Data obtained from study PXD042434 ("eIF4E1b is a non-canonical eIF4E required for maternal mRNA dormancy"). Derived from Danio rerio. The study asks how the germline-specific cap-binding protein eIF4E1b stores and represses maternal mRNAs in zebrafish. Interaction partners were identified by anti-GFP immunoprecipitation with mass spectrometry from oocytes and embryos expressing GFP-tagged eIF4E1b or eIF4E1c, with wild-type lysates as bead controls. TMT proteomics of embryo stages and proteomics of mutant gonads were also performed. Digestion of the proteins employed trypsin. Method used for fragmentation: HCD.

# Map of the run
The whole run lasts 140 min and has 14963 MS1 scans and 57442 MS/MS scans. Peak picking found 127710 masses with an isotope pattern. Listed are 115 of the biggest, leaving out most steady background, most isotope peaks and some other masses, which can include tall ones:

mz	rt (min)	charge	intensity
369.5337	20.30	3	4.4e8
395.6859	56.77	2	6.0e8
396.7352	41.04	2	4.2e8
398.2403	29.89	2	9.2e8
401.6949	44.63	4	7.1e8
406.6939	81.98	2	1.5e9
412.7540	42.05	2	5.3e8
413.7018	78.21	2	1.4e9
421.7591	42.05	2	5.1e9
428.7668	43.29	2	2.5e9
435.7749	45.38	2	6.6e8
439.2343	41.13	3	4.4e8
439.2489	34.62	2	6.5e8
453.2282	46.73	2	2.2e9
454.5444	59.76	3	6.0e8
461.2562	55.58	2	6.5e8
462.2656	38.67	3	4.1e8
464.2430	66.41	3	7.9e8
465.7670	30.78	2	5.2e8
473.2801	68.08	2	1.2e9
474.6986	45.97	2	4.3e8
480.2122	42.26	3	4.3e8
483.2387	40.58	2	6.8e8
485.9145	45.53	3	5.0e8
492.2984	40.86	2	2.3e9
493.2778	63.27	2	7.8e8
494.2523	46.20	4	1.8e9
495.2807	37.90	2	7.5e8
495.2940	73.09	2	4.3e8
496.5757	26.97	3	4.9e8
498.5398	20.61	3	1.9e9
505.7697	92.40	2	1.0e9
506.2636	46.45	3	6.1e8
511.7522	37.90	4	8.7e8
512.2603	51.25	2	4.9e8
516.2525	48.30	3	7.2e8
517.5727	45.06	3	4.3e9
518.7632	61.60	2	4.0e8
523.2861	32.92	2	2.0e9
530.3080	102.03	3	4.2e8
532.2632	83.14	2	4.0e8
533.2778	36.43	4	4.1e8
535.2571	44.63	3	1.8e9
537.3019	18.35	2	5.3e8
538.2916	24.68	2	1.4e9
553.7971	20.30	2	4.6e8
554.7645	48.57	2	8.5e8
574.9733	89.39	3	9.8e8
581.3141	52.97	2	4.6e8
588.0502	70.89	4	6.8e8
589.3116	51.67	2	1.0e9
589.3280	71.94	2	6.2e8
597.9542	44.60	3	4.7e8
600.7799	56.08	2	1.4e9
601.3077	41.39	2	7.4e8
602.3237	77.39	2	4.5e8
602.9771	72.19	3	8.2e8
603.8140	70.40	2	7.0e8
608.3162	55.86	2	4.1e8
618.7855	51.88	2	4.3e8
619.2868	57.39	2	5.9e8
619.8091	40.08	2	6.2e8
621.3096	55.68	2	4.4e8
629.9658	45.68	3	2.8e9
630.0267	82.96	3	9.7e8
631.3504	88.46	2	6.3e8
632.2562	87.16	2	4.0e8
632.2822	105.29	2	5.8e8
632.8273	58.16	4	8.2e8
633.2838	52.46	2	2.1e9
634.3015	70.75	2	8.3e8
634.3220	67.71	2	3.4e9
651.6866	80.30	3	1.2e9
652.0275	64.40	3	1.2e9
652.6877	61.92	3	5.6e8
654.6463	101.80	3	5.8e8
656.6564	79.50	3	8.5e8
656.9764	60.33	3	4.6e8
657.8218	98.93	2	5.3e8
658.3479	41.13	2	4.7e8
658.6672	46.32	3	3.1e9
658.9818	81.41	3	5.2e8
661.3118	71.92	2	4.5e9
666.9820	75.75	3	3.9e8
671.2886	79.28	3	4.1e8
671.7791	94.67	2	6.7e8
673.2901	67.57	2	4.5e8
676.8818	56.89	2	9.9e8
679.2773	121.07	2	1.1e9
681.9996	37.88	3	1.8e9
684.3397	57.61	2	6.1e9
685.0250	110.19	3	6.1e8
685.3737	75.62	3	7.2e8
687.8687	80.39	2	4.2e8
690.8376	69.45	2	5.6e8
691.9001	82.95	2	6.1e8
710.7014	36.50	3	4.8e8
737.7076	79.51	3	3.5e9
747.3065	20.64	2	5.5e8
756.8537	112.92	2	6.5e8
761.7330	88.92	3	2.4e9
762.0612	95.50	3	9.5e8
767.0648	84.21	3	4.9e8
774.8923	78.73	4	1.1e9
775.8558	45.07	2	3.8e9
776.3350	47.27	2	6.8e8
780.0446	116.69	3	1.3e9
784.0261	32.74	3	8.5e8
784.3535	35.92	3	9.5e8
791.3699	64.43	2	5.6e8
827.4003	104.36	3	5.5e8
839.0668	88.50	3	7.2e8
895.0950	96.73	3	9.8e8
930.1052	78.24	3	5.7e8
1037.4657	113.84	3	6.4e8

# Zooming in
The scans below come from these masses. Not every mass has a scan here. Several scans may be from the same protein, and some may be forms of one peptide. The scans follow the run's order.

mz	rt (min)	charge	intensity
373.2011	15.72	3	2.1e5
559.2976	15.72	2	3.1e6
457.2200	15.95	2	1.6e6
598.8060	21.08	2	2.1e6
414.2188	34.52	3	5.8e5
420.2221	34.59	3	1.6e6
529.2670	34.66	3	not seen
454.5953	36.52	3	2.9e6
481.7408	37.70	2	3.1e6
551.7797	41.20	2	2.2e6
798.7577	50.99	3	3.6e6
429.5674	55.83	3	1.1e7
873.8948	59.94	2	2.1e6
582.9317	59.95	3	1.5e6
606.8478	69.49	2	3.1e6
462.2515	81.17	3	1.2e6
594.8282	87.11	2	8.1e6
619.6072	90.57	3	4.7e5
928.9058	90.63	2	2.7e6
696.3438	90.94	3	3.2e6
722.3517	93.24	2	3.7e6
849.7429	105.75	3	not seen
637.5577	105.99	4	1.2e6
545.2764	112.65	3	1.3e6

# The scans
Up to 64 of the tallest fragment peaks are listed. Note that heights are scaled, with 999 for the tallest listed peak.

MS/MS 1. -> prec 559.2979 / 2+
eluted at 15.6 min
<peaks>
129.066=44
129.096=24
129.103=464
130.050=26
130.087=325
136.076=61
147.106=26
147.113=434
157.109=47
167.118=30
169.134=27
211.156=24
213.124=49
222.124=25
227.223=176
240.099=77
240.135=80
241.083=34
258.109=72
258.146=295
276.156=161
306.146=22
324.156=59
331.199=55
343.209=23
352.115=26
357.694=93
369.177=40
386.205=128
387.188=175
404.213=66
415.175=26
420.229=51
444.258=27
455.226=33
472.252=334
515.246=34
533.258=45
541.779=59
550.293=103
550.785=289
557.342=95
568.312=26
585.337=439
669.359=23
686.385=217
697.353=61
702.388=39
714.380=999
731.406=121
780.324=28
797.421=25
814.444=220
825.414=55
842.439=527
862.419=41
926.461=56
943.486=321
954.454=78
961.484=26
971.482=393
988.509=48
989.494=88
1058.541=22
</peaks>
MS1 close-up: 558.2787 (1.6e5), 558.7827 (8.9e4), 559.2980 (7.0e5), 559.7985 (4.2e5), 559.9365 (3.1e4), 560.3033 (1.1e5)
Best match: RVSELEQEK
Estimated confidence: 99%
Source protein: Unconventional myosin-Va (myo5aa, A0AB32TCA0)
Fragment ions: b6 = 714.38, b7 = 842.44, y1-18 = 129.10, b5 = 585.34, y1 = 147.11, b8 = 971.48, b4 = 472.25, y1-17 = 130.09, a8 = 943.49, y2-18 = 258.15, precursor-17^2 = 550.79, a7 = 814.44, a6 = 686.39, y3-17 = 387.19, y2 = 276.16, y3-18 = 386.21, precursor-18^2 = 550.29, a5 = 557.34, b6^2 = 357.69, b8-17 = 954.45, internal EQ-18 = 240.10, internal EQ = 258.11, y3 = 404.21, b6-17 = 697.35, b7-17 = 825.41, y4 = 533.26, y7 = 862.42, y4-18 = 515.25, b4-17 = 455.23, a4 = 444.26, b5-17 = 568.31, y8 = 961.48, b3 = 343.21

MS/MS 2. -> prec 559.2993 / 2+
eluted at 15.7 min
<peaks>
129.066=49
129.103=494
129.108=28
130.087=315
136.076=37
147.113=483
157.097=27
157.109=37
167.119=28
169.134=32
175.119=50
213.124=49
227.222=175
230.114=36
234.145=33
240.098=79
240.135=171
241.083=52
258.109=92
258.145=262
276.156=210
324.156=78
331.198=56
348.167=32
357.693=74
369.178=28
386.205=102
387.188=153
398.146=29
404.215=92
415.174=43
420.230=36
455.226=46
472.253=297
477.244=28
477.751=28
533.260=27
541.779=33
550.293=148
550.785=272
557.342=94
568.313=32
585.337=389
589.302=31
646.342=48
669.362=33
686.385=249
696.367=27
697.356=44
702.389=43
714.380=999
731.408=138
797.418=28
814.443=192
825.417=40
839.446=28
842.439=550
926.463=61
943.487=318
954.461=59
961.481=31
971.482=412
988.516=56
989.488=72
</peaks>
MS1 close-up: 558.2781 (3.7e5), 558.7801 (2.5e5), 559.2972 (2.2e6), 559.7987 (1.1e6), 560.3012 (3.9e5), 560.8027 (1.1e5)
The same precursor as scan 1 and at about the same time. Shared peaks include scan 1's b6^2, b7, b8, y1, y2, y3, y4 and y8.
Best match: RVSELEQEK
Estimated confidence: 99%
Source protein: Unconventional myosin-Va (myo5aa, A0AB32TCA0)
Fragment ions: b6 = 714.38, b7 = 842.44, y1-18 = 129.10, y1 = 147.11, b8 = 971.48, b5 = 585.34, a8 = 943.49, y1-17 = 130.09, b4 = 472.25, precursor-17^2 = 550.79, y2-18 = 258.15, a6 = 686.39, y2 = 276.16, a7 = 814.44, y3-17 = 387.19, precursor-18^2 = 550.29, y3-18 = 386.21, a5 = 557.34, internal EQ = 258.11, y3 = 404.22, internal EQ-18 = 240.10, b6^2 = 357.69, b8-17 = 954.46, y5 = 646.34, b4-17 = 455.23, b6-17 = 697.36, b7-17 = 825.42, internal EQ-28 = 230.11, b5-17 = 568.31, y8 = 961.48, b8-18^2 = 477.24, b6-18 = 696.37, y4 = 533.26

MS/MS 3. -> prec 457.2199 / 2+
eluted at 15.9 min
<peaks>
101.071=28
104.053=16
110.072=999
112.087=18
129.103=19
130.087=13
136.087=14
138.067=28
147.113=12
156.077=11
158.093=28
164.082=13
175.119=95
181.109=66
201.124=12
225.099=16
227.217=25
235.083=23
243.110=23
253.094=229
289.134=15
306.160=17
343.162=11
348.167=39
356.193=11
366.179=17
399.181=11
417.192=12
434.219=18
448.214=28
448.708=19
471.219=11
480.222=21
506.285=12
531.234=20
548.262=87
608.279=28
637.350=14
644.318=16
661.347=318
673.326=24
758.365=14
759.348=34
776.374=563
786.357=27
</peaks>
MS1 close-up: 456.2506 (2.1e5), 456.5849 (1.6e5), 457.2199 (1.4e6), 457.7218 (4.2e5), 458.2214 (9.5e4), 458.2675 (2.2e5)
Best match: HDLNQMR
Estimated confidence: 99%
Source protein: Unconventional myosin-Va (myo5aa, A0AB32TCA0)
Fragment ions: imm. H = 110.07, y6 = 776.37, y5 = 661.35, b2 = 253.09, y1 = 175.12, y4 = 548.26, b3-18 = 348.17, y6-17 = 759.35, precursor-18^2 = 448.21, y1-17 = 158.09, b5 = 608.28, imm. Q = 101.07, b2-18 = 235.08, internal NQ = 243.11, b4 = 480.22, y4-17 = 531.23, precursor-17^2 = 448.71, y3 = 434.22, imm. R-17 = 112.09, y2 = 306.16, b3 = 366.18, a2 = 225.10, y5-17 = 644.32, imm. M = 104.05, y2-17 = 289.13, y6-18 = 758.37, y3-17 = 417.19, internal DLN = 343.16, internal DLNQ = 471.22, internal LNQ = 356.19

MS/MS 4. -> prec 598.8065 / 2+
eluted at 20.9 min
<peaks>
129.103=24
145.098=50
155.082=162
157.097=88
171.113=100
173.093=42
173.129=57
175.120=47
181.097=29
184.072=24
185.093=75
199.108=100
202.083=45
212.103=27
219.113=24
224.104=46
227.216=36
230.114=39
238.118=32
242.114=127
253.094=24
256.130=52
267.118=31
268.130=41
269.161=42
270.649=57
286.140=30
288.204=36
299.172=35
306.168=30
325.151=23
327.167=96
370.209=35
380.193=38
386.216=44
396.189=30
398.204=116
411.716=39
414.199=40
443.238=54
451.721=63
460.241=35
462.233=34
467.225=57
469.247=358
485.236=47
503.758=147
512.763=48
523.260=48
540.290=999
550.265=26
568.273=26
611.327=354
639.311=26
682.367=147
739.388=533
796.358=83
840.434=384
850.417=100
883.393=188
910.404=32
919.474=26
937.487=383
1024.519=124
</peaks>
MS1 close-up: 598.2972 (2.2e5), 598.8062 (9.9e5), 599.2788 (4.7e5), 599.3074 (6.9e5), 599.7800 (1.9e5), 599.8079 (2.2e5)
Best match: ATSPTGAAPGPGGR
Estimated confidence: 99%
Source protein: Unconventional myosin-Va (myo5aa, A0AB32TCA0)
Fragment ions: y6 = 540.29, y9 = 739.39, y10 = 840.43, y11 = 937.49, y11^2 = 469.25, y7 = 611.33, b2-18 = 155.08, y8 = 682.37, y12-18^2 = 503.76, b3-18 = 242.11, y12 = 1024.52, internal PTGAA = 398.20, internal PT-28 = 171.11, internal PT = 199.11, internal PTGA = 327.17, internal SP-28 = 157.10, internal SP = 185.09, y5 = 443.24, internal PTG = 256.13, a2 = 145.10, y12^2 = 512.76, y6-17 = 523.26, y1 = 175.12, y4 = 386.22, b2 = 173.09, internal TSP-18 = 268.13, y10-18^2 = 411.72, internal TGA = 230.11, y11-18^2 = 460.24, internal PTG-18 = 238.12, internal TSP = 286.14, y7^2 = 306.17, internal PT-18 = 181.10, internal GPG = 212.10, b7-18 = 568.27, y11-18 = 919.47, b8-18 = 639.31
Another precursor seems to contribute: GGSISGGGYGSGGGK (2+), giving b3 = 202.08, y6 = 462.23, y10 = 796.36, y11 = 883.39

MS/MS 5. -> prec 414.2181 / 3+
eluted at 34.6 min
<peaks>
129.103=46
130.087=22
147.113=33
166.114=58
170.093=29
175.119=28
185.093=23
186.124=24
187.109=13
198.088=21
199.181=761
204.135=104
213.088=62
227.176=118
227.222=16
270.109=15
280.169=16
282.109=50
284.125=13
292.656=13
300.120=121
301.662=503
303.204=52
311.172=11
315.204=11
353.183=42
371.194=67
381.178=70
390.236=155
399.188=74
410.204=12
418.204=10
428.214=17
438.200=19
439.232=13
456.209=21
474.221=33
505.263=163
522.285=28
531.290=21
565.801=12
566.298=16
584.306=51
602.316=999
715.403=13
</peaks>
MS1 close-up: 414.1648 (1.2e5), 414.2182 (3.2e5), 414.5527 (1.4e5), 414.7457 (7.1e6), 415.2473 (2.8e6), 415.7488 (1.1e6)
Best match: QS(-18.01)LQNELDRR
Estimated confidence: 30%
Source protein: Unconventional myosin-Va (myo5aa, A0AB32TCA0), if the peptide is right
Fragment ions: y2^2 = 166.11, a2 = 170.09, y8^2 = 522.29, y1 = 175.12, b2 = 198.09, y4^2 = 280.17, b4 = 439.23, b3 = 311.17

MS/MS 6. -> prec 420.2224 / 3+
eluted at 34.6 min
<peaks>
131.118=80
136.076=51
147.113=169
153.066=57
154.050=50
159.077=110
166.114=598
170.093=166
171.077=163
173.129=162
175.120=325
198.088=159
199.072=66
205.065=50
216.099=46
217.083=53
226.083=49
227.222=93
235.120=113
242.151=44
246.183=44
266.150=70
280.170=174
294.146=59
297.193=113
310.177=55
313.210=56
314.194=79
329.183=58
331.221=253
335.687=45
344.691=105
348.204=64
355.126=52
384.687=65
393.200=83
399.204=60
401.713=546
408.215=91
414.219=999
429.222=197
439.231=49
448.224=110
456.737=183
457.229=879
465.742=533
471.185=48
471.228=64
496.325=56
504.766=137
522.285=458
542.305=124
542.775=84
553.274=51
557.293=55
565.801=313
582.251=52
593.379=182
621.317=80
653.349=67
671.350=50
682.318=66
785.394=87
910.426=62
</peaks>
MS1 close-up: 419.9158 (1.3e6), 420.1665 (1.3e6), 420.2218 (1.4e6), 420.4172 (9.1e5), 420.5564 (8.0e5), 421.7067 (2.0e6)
Best match: QSLQNELDRR
Estimated confidence: 99%
Source protein: Unconventional myosin-Va (myo5aa, A0AB32TCA0)
Fragment ions: precursor-18^3 = 414.22, y7-17^2 = 457.23, y2^2 = 166.11, y6^2 = 401.71, y7^2 = 465.74, y8^2 = 522.29, y1 = 175.12, y9^2 = 565.80, y2 = 331.22, y3-17 = 429.22, y7-18^2 = 456.74, y4^2 = 280.17, b2-18 = 198.09, y4-17 = 542.31, y5^2 = 344.69, y6-17 = 785.39, b9^2 = 542.78, y6-17^2 = 393.20, y2-17 = 314.19, b2-17 = 199.07, b6-18 = 682.32, b8-18 = 910.43, b3 = 329.18, y2-18 = 313.21, y9-17^2 = 557.29, b5-18 = 553.27, y5-17 = 671.35, b4-18 = 439.23, b2 = 216.10, y5-18^2 = 335.69, internal LQ = 242.15

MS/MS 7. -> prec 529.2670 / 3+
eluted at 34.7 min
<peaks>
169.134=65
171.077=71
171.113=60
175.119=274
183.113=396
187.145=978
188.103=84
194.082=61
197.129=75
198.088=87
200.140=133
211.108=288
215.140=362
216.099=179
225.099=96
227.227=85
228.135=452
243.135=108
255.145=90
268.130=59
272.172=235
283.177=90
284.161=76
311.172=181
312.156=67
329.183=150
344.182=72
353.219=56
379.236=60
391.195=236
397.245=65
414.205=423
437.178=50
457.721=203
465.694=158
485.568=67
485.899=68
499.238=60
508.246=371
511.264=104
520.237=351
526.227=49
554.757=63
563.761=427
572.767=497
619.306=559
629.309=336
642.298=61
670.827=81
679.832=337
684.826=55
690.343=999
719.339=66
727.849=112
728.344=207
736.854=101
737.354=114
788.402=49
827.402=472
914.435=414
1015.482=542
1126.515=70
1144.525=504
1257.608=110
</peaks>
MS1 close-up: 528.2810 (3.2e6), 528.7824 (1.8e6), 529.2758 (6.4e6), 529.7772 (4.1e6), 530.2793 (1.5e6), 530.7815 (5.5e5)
Best match: LNTLETSHAVESER
Estimated confidence: 99%
Source protein: Unconventional myosin-Va (myo5aa, A0AB32TCA0)
Fragment ions: y6 = 690.34, internal TL-28 = 187.15, y5 = 619.31, y9 = 1015.48, y10 = 1144.53, y10^2 = 572.77, y7 = 827.40, b2 = 228.14, y10-18^2 = 563.76, y7^2 = 414.21, y8 = 914.44, y9^2 = 508.25, internal TL = 215.14, y4 = 520.24, y12^2 = 679.83, y11^2 = 629.31, b2-17 = 211.11, y1 = 175.12, y3 = 391.20, y13-17^2 = 728.34, y8^2 = 457.72, b3-18 = 311.17, internal NT = 216.10, b3 = 329.18, a2 = 200.14, y13^2+i = 737.35, y13-18^2 = 727.85, y11 = 1257.61, internal LE = 243.14, y13^2 = 736.85, internal SH = 225.10, internal NT-18 = 198.09, internal NT-28 = 188.10, y12-18^2 = 670.83, internal TL-18 = 197.13, internal TLE = 344.18, y10-18 = 1126.52, b3-17 = 312.16, y9-18^2 = 499.24, internal AV = 171.11

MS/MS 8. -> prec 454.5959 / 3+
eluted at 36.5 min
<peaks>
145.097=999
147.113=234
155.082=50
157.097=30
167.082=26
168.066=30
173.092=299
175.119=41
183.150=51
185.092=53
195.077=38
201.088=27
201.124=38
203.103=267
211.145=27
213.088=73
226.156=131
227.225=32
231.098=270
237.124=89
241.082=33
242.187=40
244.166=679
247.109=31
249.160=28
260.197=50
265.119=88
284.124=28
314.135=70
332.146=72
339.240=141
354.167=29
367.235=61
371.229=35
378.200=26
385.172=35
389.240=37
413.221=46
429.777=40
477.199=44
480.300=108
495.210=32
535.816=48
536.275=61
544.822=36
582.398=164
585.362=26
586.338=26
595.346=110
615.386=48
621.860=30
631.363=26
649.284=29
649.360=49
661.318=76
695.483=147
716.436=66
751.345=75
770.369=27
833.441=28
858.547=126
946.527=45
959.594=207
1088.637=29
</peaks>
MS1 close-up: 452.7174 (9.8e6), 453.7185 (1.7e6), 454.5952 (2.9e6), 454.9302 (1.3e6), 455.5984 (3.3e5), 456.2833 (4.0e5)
Best match: TATETYIKPIPK
Estimated confidence: 99%
Source protein: Unconventional myosin-Va (myo5aa, A0AB32TCA0)
Fragment ions: a2 = 145.10, y2 = 244.17, b2 = 173.09, internal TE = 231.10, internal TE-28 = 203.10, y1 = 147.11, y8 = 959.59, y5 = 582.40, y6 = 695.48, y3-18 = 339.24, y2-18 = 226.16, y7 = 858.55, y10^2 = 595.35, y8^2 = 480.30, internal TY-28 = 237.12, internal TY = 265.12, internal TE-18 = 213.09, internal TET = 332.15, internal TET-18 = 314.14, internal PI-28 = 183.15, b2-18 = 155.08, y9-18^2 = 535.82, internal IK = 242.19, y7^2 = 429.78, y9^2 = 544.82, b4-18 = 385.17, internal TETY = 495.21, internal TY-18 = 247.11, y11-18^2 = 621.86, b6-18 = 649.28, y9 = 1088.64, internal PI = 211.15, internal TYI = 378.20, y10-18^2 = 586.34

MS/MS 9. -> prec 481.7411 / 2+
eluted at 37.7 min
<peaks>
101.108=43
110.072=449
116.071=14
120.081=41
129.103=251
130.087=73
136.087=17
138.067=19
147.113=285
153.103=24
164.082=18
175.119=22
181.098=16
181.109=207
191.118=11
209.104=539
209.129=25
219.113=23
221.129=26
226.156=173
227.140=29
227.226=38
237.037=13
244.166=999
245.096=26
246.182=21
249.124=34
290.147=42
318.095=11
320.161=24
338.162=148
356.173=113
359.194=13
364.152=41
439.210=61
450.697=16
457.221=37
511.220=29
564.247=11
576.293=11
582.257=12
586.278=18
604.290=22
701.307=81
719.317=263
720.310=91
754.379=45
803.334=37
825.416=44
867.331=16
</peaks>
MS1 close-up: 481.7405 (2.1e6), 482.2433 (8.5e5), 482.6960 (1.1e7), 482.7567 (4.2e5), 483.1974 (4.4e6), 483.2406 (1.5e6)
Best match: HAFTFDPK
Estimated confidence: 99%
Source protein: Unconventional myosin-Va (myo5aa, A0AB32TCA0)
Fragment ions: y2 = 244.17, b2 = 209.10, imm. H = 110.07, y1 = 147.11, b6 = 719.32, y1-18 = 129.10, a2 = 181.11, y2-18 = 226.16, b3-18 = 338.16, b3 = 356.17, b6-18 = 701.31, y1-17 = 130.09, b4-18 = 439.21, y6 = 754.38, y7 = 825.42, imm. K = 101.11, imm. F = 120.08, internal TFD = 364.15, b4 = 457.22, internal FT = 249.12, internal FTFD = 511.22, y2-17 = 227.14, internal FT-28 = 221.13, internal AFT = 320.16, internal AF = 219.11, b5 = 604.29, b5-18 = 586.28, y3 = 359.19, internal AF-28 = 191.12, a5 = 576.29

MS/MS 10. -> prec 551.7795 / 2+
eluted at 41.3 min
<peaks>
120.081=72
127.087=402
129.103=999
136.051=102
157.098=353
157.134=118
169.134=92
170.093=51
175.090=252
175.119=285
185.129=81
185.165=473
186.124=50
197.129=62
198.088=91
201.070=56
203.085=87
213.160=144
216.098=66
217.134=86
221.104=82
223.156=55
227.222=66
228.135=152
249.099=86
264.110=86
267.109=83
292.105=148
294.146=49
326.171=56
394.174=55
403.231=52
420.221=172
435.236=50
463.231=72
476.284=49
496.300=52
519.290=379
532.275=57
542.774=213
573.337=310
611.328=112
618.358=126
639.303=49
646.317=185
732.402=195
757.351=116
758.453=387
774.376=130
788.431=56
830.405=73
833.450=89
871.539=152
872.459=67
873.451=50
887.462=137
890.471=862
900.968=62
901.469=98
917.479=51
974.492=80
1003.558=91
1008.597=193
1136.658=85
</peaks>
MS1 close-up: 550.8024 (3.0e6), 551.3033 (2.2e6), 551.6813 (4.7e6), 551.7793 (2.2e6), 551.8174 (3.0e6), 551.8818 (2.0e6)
Best match: QSLQNELDR
Estimated confidence: 99%
Source protein: Unconventional myosin-Va (myo5aa, A0AB32TCA0)
Fragment ions: y1 = 175.12, precursor-18^2 = 542.77, y5 = 646.32, y7 = 887.46, y6 = 774.38, y6-17 = 757.35, b2-18 = 198.09, y8 = 974.49, b2 = 216.10, y4 = 532.28, y3 = 403.23

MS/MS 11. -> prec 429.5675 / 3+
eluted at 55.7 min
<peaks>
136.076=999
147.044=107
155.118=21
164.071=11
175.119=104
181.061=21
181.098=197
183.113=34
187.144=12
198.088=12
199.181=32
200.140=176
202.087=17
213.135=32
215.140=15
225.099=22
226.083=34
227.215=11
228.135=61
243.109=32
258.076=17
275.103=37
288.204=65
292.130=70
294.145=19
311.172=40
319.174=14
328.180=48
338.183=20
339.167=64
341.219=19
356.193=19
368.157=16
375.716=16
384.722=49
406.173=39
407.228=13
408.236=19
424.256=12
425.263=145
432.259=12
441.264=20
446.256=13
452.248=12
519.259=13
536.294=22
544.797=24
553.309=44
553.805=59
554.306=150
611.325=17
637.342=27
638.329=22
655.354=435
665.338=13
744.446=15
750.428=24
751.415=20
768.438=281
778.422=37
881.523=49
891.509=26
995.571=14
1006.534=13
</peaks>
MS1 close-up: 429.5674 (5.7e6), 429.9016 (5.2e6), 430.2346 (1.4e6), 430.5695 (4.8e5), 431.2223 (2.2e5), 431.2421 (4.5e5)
Best match: YQNLLTEHLR
Estimated confidence: 99%
Source protein: Unconventional myosin-Va (myo5aa, A0AB32TCA0)
Fragment ions: imm. Y = 136.08, y5 = 655.35, y6 = 768.44, internal NL-28 = 200.14, y4 = 554.31, y3 = 425.26, y1 = 175.12, b2 = 292.13, y2 = 288.20, internal NL = 228.14, y9-17^2 = 553.81, y6^2 = 384.72, y7 = 881.52, y5^2 = 328.18, y9-18^2 = 553.31, b3 = 406.17, b2-17 = 275.10, y3^2 = 213.14, internal QN = 243.11, y5-18 = 637.34, y6-18 = 750.43, y4-18 = 536.29, y5-17 = 638.33, y6-17 = 751.42, y7^2 = 441.26, internal QNL = 356.19, internal NLL = 341.22, y3-17 = 408.24, internal TEH = 368.16, y6-18^2 = 375.72, internal LT = 215.14, y5-18^2 = 319.17, y8 = 995.57, b4 = 519.26, y7-18^2 = 432.26, internal LT-28 = 187.14

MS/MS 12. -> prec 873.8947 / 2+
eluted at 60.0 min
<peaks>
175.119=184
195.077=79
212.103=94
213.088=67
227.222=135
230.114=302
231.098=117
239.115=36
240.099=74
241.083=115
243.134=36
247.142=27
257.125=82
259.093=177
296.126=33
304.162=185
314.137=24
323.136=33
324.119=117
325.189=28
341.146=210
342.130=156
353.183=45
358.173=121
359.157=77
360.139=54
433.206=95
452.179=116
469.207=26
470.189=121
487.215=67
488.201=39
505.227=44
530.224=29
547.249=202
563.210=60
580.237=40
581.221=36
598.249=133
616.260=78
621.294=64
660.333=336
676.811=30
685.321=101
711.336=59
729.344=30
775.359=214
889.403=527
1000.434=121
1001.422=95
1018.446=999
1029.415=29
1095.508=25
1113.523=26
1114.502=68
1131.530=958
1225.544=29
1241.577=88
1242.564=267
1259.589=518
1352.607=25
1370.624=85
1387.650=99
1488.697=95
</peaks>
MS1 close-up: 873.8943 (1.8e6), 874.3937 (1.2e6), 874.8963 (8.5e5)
Best match: EETQQLENDLNEER
Estimated confidence: 99%
Source protein: Unconventional myosin-Va (myo5aa, A0AB32TCA0)
Fragment ions: y8 = 1018.45, y9 = 1131.53, y7 = 889.40, y10 = 1259.59, y5 = 660.33, internal TQ = 230.11, y10-17 = 1242.56, y6 = 775.36, internal ETQ-18 = 341.15, y4 = 547.25, y2 = 304.16, y1 = 175.12, b2 = 259.09, b3-18 = 342.13, b5-18 = 598.25, b4-18 = 470.19, y8-18 = 1000.43, internal TQQ = 358.17, a2 = 231.10, b2-18 = 241.08, y11-18^2 = 685.32, y11 = 1387.65, y3 = 433.21, y8-17 = 1001.42, y12 = 1488.70, internal TQ-18 = 212.10, y10-18 = 1241.58, y11-17 = 1370.62, internal QQ = 257.13, b5 = 616.26, internal ETQ = 359.16, y9-17 = 1114.50, internal ETQQ = 487.22, y10-18^2 = 621.29, b6-18 = 711.34, b3 = 360.14, b4 = 488.20, internal LE = 243.13, b6 = 729.34, y4-17 = 530.22, y9-18 = 1113.52

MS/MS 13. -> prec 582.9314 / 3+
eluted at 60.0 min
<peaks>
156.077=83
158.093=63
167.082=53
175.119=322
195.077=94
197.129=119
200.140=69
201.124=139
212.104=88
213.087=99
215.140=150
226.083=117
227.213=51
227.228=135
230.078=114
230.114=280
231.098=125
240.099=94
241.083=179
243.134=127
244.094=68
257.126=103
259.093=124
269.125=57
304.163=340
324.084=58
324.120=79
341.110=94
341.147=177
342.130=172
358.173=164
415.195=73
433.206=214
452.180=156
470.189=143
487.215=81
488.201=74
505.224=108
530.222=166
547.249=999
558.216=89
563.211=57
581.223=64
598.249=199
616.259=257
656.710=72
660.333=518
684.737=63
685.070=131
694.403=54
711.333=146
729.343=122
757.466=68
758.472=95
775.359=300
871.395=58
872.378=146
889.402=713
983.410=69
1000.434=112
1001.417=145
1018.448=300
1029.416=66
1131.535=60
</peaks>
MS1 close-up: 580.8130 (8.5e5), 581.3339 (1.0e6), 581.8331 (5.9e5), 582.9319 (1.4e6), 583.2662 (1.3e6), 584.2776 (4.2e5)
The same neutral mass as scan 12, in a different charge state and at about the same time. Recurring here: scan 12's y2, y3, y4, y5, y6, y7, y8 and y9.
Best match: EETQQLENDLNEER
Estimated confidence: 99%
Source protein: Unconventional myosin-Va (myo5aa, A0AB32TCA0)
Fragment ions: y4 = 547.25, y7 = 889.40, y5 = 660.33, y2 = 304.16, y1 = 175.12, y8 = 1018.45, y6 = 775.36, internal TQ = 230.11, b5 = 616.26, y3 = 433.21, b5-18 = 598.25, b2-18 = 241.08, b3-18 = 342.13, y4-17 = 530.22, internal TQQ = 358.17, internal LE-28 = 215.14, b6-18 = 711.33, y7-17 = 872.38, y8-17 = 1001.42, b4-18 = 470.19, internal LE = 243.13, a2 = 231.10, b2 = 259.09, b6 = 729.34, internal EN-18 = 226.08, internal ND = 230.08, y8-18 = 1000.43, internal QQ = 257.13, internal TQ-18 = 212.10, internal ETQQ = 487.22, b4 = 488.20, y3-18 = 415.20, internal EN = 244.09, y1-17 = 158.09, y9 = 1131.54, y7-18 = 871.40

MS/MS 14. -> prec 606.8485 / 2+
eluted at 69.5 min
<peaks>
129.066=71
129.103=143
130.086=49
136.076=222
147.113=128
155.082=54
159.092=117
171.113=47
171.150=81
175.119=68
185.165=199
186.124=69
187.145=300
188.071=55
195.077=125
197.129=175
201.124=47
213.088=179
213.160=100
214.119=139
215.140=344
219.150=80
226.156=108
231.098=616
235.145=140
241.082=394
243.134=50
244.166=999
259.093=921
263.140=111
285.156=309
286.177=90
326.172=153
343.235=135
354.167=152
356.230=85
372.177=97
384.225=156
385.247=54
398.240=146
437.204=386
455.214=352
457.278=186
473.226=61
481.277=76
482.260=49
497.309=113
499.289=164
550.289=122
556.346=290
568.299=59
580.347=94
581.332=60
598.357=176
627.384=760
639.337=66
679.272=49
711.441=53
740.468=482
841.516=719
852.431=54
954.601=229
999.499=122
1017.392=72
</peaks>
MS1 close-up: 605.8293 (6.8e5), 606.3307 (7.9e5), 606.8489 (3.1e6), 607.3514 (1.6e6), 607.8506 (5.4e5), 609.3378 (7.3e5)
Best match: EEITLAVNVPK
Estimated confidence: 99%
Source protein: Unconventional myosin-Va (myo5aa, A0AB32TCA0)
Fragment ions: y2 = 244.17, b2 = 259.09, y6 = 627.38, y8 = 841.52, a2 = 231.10, y7 = 740.47, b2-18 = 241.08, b4-18 = 455.21, internal IT = 215.14, internal AVN = 285.16, internal IT-28 = 187.15, y5 = 556.35, y9 = 954.60, y4 = 457.28, internal VP = 197.13, internal AVNV = 384.23, b3-18 = 354.17, internal LAVN = 398.24, y1-18 = 129.10, internal VN = 214.12, y3 = 343.24, y1 = 147.11, y2-18 = 226.16, b3 = 372.18, internal TLA = 286.18, internal VN-28 = 186.12, b6-18 = 639.34, b4 = 473.23, b5-18 = 568.30, internal TLAV = 385.25, internal EI = 243.13, y1-17 = 130.09, internal AV = 171.11

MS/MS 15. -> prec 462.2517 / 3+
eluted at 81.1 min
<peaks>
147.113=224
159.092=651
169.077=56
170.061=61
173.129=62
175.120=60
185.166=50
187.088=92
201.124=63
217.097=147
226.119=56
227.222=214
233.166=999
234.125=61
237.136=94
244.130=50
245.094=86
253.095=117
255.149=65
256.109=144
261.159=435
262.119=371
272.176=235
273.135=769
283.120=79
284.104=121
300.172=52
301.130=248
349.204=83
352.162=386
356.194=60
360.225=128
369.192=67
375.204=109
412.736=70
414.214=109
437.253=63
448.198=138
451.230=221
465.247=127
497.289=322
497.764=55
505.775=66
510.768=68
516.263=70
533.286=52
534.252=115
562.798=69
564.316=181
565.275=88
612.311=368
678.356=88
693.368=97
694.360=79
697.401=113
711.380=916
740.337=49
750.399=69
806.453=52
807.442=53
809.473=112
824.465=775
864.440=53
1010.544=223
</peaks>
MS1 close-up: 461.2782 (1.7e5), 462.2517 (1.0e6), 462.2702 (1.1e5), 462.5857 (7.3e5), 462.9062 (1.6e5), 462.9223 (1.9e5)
Best match: LFNWIVDHVNK
Estimated confidence: 99%
Source protein: Unconventional myosin-Va (myo5aa, A0AB32TCA0)
Fragment ions: a2 = 233.17, y6 = 711.38, y7 = 824.47, internal NW-28 = 273.14, imm. W = 159.09, b2 = 261.16, internal VDH = 352.16, internal FN = 262.12, y5 = 612.31, y4 = 497.29, internal NW = 301.13, internal WI-28 = 272.18, y1 = 147.11, y8 = 1010.54, internal VDHV = 451.23, internal FNW = 448.20, y3 = 360.23, internal IVDH = 465.25, internal DH = 253.10, b3 = 375.20, internal NWI = 414.21, y6-18 = 693.37, internal HV = 237.14, y6-17 = 694.36, y7^2 = 412.74, b9^2 = 562.80, y8^2 = 505.78, internal FN-28 = 234.13, y6^2 = 356.19, y7-17 = 807.44, y7-18 = 806.45, internal WI = 300.17, y2-17 = 244.13

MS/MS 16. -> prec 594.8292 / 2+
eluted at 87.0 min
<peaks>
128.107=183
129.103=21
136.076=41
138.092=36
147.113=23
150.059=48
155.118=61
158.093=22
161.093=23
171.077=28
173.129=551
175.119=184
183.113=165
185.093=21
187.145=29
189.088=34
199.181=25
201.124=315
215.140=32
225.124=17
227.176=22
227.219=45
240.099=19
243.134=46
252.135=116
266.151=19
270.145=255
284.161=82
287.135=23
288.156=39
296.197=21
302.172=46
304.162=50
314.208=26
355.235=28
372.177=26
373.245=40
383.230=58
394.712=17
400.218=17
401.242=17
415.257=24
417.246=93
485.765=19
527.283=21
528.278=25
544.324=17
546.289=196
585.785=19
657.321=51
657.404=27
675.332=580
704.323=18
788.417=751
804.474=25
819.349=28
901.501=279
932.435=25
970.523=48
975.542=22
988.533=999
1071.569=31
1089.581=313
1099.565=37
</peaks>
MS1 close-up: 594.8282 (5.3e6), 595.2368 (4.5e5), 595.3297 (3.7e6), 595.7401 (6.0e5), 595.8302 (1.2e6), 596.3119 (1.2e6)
Best match: VTSLLEELER
Estimated confidence: 99%
Source protein: Unconventional myosin-Va (myo5aa, A0AB32TCA0)
Fragment ions: y8 = 988.53, y6 = 788.42, y5 = 675.33, a2 = 173.13, b2 = 201.12, y9 = 1089.58, y7 = 901.50, b3-18 = 270.15, y4 = 546.29, y1 = 175.12, b2-18 = 183.11, y3 = 417.25, internal TSL-18 = 284.16, b4-18 = 383.23, y5-18 = 657.32, y2 = 304.16, y8-18 = 970.52, internal TSL = 302.17, internal LE = 243.13, a4 = 373.25, b3 = 288.16, internal TS = 189.09, internal LE-28 = 215.14, y9-18 = 1071.57, internal TS-18 = 171.08, internal LEE = 372.18, internal SLL = 314.21, internal LL-28 = 199.18, y4-18 = 528.28, internal TSLL = 415.26, internal TS-28 = 161.09, y2-17 = 287.14, internal LL = 227.18, y1-17 = 158.09, internal SLL-18 = 296.20, y8-18^2 = 485.77, b4 = 401.24, internal LE-18 = 225.12, y3-17 = 400.22, y6^2 = 394.71

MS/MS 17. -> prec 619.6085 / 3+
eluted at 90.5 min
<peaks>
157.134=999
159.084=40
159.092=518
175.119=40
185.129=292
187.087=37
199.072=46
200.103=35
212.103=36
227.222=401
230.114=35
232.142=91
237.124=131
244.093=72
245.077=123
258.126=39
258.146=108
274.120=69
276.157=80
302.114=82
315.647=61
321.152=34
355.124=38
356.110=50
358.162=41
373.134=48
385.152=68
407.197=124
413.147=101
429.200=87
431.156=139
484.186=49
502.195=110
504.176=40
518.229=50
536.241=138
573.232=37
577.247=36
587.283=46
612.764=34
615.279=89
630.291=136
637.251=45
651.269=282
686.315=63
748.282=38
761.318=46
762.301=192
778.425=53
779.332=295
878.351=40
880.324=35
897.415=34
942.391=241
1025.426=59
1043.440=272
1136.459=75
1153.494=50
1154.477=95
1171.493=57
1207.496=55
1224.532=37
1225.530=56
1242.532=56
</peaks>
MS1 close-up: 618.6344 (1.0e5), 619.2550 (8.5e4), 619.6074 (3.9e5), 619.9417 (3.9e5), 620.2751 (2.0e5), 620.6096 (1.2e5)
Best match: AIEDWAQTYQDEMEK
Estimated confidence: 99%
Source protein: Unconventional myosin-Va (myo5aa, A0AB32TCA0)
Fragment ions: a2 = 157.13, imm. W = 159.09, y6 = 779.33, b2 = 185.13, y5 = 651.27, y8 = 1043.44, y7 = 942.39, y6-17 = 762.30, internal EDW = 431.16, y4 = 536.24, y3 = 407.20, internal ED = 245.08, internal EDWA = 502.20, y2-18 = 258.15, internal EDW-18 = 413.15, y9-17 = 1154.48, b5 = 615.28, b4 = 429.20, internal DW = 302.11, y2 = 276.16, internal QD = 244.09, internal DW-28 = 274.12, b6 = 686.32, y8-18 = 1025.43, y9 = 1171.49, y10 = 1242.53, y9-18 = 1153.49, y4-18 = 518.23, internal QDE = 373.13, y6-18 = 761.32, a5 = 587.28, internal IED = 358.16, internal QDEM = 504.18, internal WA = 258.13, internal QDE-18 = 355.12, y10-18 = 1224.53, y9-18^2 = 577.25, internal QT-18 = 212.10, internal QT = 230.11, internal AQ = 200.10, y10-18^2 = 612.76, b8-18 = 897.42

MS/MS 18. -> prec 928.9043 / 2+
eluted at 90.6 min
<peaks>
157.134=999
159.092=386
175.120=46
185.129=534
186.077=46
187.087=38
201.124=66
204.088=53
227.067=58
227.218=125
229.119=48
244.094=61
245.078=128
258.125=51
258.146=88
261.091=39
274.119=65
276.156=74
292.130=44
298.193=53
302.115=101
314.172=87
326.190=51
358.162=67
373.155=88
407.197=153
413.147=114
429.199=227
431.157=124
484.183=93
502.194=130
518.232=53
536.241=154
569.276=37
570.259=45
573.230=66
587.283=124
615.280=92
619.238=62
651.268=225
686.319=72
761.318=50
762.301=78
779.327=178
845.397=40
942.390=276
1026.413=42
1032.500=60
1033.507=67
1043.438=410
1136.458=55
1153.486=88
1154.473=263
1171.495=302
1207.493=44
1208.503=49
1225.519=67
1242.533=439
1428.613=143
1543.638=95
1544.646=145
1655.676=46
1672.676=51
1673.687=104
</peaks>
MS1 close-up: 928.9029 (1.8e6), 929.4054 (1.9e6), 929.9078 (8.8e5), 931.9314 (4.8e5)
Same neutral mass as scan 17, at another charge and at about the same time. Shared peaks include scan 17's y3, y4, y5, y6, y7, y8, y9 and y10.
Best match: AIEDWAQTYQDEMEK
Estimated confidence: 99%
Source protein: Unconventional myosin-Va (myo5aa, A0AB32TCA0)
Fragment ions: a2 = 157.13, b2 = 185.13, y10 = 1242.53, y8 = 1043.44, imm. W = 159.09, y9 = 1171.50, y7 = 942.39, y9-17 = 1154.47, b4 = 429.20, y5 = 651.27, y6 = 779.33, y4 = 536.24, y3 = 407.20, y12+i = 1544.65, y11 = 1428.61, internal EDWA = 502.19, internal ED = 245.08, internal EDW = 431.16, a5 = 587.28, internal EDW-18 = 413.15, internal DW = 302.12, y12 = 1543.64, b5 = 615.28, y9-18 = 1153.49, y2-18 = 258.15, b3 = 314.17, y6-17 = 762.30, y2 = 276.16, b6 = 686.32, internal IED = 358.16, y10-17 = 1225.52, internal DW-28 = 274.12, internal QD = 244.09, internal ED-18 = 227.07, y4-18 = 518.23, internal WA = 258.13, y13 = 1672.68, y6-18 = 761.32, internal YQ = 292.13, y8-17 = 1026.41, internal EM = 261.09

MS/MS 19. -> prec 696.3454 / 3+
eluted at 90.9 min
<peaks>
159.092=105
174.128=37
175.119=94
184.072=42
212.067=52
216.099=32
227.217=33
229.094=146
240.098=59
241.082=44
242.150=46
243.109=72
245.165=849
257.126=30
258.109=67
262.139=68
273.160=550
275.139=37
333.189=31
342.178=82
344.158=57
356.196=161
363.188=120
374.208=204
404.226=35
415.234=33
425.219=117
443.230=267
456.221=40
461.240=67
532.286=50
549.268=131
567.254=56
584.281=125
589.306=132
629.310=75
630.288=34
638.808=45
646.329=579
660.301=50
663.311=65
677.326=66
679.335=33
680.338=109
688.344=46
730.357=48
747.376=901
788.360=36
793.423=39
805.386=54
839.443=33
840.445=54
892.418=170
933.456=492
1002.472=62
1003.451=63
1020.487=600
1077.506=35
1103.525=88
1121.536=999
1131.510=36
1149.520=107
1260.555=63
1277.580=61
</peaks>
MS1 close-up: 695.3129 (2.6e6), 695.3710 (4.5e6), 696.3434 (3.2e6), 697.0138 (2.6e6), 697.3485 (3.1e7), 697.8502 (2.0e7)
Best match: NNLNQLIQEQSQQWTDK
Estimated confidence: 99%
Source protein: Unconventional myosin-Va (myo5aa, A0AB32TCA0)
Fragment ions: y7 = 892.42, internal LNQ = 356.20, b2 = 229.09, y4 = 549.27, b5 = 584.28, y3 = 363.19, b6-17 = 680.34, y9 = 1149.52, imm. W = 159.09, b3 = 342.18, y2 = 262.14, y5 = 677.33, y10-17 = 1260.56, y8-17 = 1003.45, y8-18 = 1002.47, y10 = 1277.58, internal QSQ = 344.16, b5-17 = 567.25, y6 = 805.39, b2-17 = 212.07, y5-17 = 660.30, b4 = 456.22, b7-17 = 793.42, y4^2 = 275.14, y6-17 = 788.36, y9-18 = 1131.51, y10-18^2 = 630.29

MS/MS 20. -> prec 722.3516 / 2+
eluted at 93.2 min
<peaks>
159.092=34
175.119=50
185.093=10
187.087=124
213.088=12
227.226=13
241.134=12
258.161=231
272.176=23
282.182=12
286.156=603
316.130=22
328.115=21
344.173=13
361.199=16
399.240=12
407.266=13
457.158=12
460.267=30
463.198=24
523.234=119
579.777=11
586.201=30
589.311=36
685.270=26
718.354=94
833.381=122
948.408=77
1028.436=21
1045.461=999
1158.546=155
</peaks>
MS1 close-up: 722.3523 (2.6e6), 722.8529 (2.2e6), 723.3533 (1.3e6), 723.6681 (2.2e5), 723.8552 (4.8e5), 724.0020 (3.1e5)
Best match: VWIPDDEEVWR
Estimated confidence: 99%
Source protein: Unconventional myosin-Va (myo5aa, A0AB32TCA0)
Fragment ions: y8 = 1045.46, b2 = 286.16, a2 = 258.16, y9 = 1158.55, y6 = 833.38, y8^2 = 523.23, y5 = 718.35, y7 = 948.41, y1 = 175.12, y4 = 589.31, imm. W = 159.09, internal PDDEE = 586.20, y3 = 460.27, internal PDDEEV = 685.27, y8-17 = 1028.44, internal PDD = 328.12, y2 = 361.20, y2-17 = 344.17, internal PDDE = 457.16, internal PD = 213.09, b3 = 399.24, y9^2 = 579.78, internal PD-28 = 185.09

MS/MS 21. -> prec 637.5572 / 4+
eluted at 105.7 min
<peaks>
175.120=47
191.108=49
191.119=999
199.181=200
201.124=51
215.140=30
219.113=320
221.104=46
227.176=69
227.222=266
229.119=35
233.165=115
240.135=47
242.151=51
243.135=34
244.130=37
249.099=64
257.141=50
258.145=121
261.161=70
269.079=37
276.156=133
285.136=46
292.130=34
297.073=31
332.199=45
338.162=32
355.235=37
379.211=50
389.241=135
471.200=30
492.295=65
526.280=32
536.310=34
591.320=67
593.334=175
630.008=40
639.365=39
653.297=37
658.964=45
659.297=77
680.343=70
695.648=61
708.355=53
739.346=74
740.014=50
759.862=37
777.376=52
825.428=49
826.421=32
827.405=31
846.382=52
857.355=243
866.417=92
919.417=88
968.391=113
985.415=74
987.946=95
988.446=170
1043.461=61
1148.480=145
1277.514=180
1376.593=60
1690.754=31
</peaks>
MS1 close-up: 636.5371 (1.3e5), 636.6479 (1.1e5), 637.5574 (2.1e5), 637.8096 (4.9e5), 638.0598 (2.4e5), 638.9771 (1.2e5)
Best match: AFIIQHFADKVEYQC[+45.9877]DGFLEK
Estimated confidence: 90%
Source protein: Unconventional myosin-Va (myo5aa, A0AB32TCA0)
Fragment ions: a2 = 191.12, b2 = 219.11, y7 = 857.36, internal II-28 = 199.18, y10 = 1277.51, y5 = 593.33, y16^2+i = 988.45, y9 = 1148.48, y3 = 389.24, y2 = 276.16, y2-18 = 258.15, internal FI-28 = 233.17, y8-17 = 968.39, y16^2 = 987.95, y15^2 = 919.42, y16^3+i = 659.30, y8 = 985.42, y18^3 = 739.35, internal FI = 261.16, internal II = 227.18, internal IIQH = 492.30, y17-17^2 = 1043.46, y11 = 1376.59, y6 = 708.36, internal VE-28 = 201.12, internal IQ = 242.15, internal IQH = 379.21, internal HF-28 = 257.14, internal HF = 285.14, y16^3 = 658.96, b3 = 332.20, internal IIQ = 355.24, internal DK = 244.13, internal VE = 229.12, y4 = 536.31, internal LE = 243.14, internal YQ = 292.13, internal IQHF = 526.28, y14 = 1690.75, internal LE-28 = 215.14, internal HFAD = 471.20

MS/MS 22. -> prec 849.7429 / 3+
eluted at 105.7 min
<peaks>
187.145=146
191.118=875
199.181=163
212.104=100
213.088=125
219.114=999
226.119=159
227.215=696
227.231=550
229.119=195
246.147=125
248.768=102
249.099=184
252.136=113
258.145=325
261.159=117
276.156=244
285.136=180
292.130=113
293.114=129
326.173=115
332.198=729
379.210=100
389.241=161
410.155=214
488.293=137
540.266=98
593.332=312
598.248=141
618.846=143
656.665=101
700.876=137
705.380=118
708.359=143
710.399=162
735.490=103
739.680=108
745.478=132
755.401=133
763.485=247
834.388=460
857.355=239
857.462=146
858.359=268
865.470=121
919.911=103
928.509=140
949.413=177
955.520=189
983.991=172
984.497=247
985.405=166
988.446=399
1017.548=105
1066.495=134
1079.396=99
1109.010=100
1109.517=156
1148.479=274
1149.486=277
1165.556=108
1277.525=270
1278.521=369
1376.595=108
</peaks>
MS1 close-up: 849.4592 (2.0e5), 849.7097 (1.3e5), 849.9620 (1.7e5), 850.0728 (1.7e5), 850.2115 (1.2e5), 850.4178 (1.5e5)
Same neutral mass as scan 21, at another charge and at about the same time. Shared peaks include that scan's y2, y3, y5, y6, y7, y9, y10 and y11.
Best match: AFIIQHFADKVEYQC[+45.9877]DGFLEK
Estimated confidence: 90%
Source protein: Unconventional myosin-Va (myo5aa, A0AB32TCA0)
Fragment ions: b2 = 219.11, a2 = 191.12, b3 = 332.20, y10+i = 1278.52, y2-18 = 258.15, y5 = 593.33, y9+i = 1149.49, y9 = 1148.48, y10 = 1277.53, y2 = 276.16, y7 = 857.36, b6 = 710.40, y3 = 389.24, b7 = 857.46, y6 = 708.36, b8 = 928.51, y11 = 1376.60, internal IQH = 379.21

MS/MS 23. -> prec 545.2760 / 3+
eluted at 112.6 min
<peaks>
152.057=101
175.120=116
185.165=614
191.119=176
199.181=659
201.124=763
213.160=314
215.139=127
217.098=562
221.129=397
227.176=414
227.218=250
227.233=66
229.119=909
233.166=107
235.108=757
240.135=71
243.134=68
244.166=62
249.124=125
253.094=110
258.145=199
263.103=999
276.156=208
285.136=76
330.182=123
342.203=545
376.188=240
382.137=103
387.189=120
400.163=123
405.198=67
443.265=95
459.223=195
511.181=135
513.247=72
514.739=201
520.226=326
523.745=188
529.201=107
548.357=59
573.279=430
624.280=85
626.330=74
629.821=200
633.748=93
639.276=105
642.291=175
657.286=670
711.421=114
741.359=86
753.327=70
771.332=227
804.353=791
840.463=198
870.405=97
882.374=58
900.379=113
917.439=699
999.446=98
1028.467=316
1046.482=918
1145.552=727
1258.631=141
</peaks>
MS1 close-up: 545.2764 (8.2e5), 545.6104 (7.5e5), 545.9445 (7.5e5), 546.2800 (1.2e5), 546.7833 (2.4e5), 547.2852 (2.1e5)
Best match: FDLLVELFHDEEK
Estimated confidence: 99%
Source protein: Unconventional myosin-Va (myo5aa, A0AB32TCA0)
Fragment ions: b2 = 263.10, y8 = 1046.48, internal DL = 229.12, y6 = 804.35, internal DL-28 = 201.12, a2 = 235.11, y9 = 1145.55, y7 = 917.44, y5 = 657.29, internal LL-28 = 199.18, internal LV-28 = 185.17, internal DLL = 342.20, y9^2 = 573.28, internal LL = 227.18, y4 = 520.23, y8-18 = 1028.47, internal LV = 213.16, b3 = 376.19, y2 = 276.16, y8-18^2 = 514.74, y10^2 = 629.82, y2-18 = 258.15, y7^2 = 459.22, y8^2 = 523.75, y10 = 1258.63, internal HDEE = 511.18, internal EL-28 = 215.14, internal FHD = 400.16, y3-18 = 387.19, internal HD = 253.09, internal FHDE = 529.20, y5-18 = 639.28, internal HDE = 382.14, internal FH = 285.14, internal LFHD = 513.25, internal EL = 243.13, y3 = 405.20

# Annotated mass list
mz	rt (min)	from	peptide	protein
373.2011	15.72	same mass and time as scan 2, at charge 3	RVSELEQEK	myo5aa
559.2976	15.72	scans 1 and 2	RVSELEQEK	myo5aa
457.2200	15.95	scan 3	HDLNQMR	myo5aa
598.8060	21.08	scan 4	ATSPTGAAPGPGGR	myo5aa
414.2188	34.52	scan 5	QS(-18.01)LQNELDRR (only a guess)	myo5aa, if the peptide is right
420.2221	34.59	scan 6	QSLQNELDRR	myo5aa
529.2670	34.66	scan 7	LNTLETSHAVESER	myo5aa
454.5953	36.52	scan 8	TATETYIKPIPK	myo5aa
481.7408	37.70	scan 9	HAFTFDPK	myo5aa
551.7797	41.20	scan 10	QSLQNELDR	myo5aa
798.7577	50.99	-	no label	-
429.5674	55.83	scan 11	YQNLLTEHLR	myo5aa
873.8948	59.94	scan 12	EETQQLENDLNEER	myo5aa
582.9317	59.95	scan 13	EETQQLENDLNEER	myo5aa
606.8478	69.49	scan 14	EEITLAVNVPK	myo5aa
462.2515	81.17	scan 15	LFNWIVDHVNK	myo5aa
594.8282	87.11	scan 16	VTSLLEELER	myo5aa
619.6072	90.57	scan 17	AIEDWAQTYQDEMEK	myo5aa
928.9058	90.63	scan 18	AIEDWAQTYQDEMEK	myo5aa
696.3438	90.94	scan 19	NNLNQLIQEQSQQWTDK	myo5aa
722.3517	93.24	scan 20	VWIPDDEEVWR	myo5aa
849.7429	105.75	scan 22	AFIIQHFADKVEYQC[+45.9877]DGFLEK	myo5aa
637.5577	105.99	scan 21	AFIIQHFADKVEYQC[+45.9877]DGFLEK	myo5aa
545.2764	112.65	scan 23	FDLLVELFHDEEK	myo5aa

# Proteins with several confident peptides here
- Scans 1, 2, 3, 4, 6, 7, 8, 9, 10, 11, 12, 13, 14, 15, 16, 17, 18, 19, 20, 21, 22 and 23: 18 peptides of Unconventional myosin-Va (myo5aa, A0AB32TCA0). These scans cover residues 15-25, 384-395, 413-423, 549-569, 587-613, 669-676, 951-964, 986-995, 1009-1023, 1040-1056, 1063-1076, 1079-1088, 1098-1108, 1160-1178 and 1220-1226 of its 1892 residues. Scan 5 may belong here too.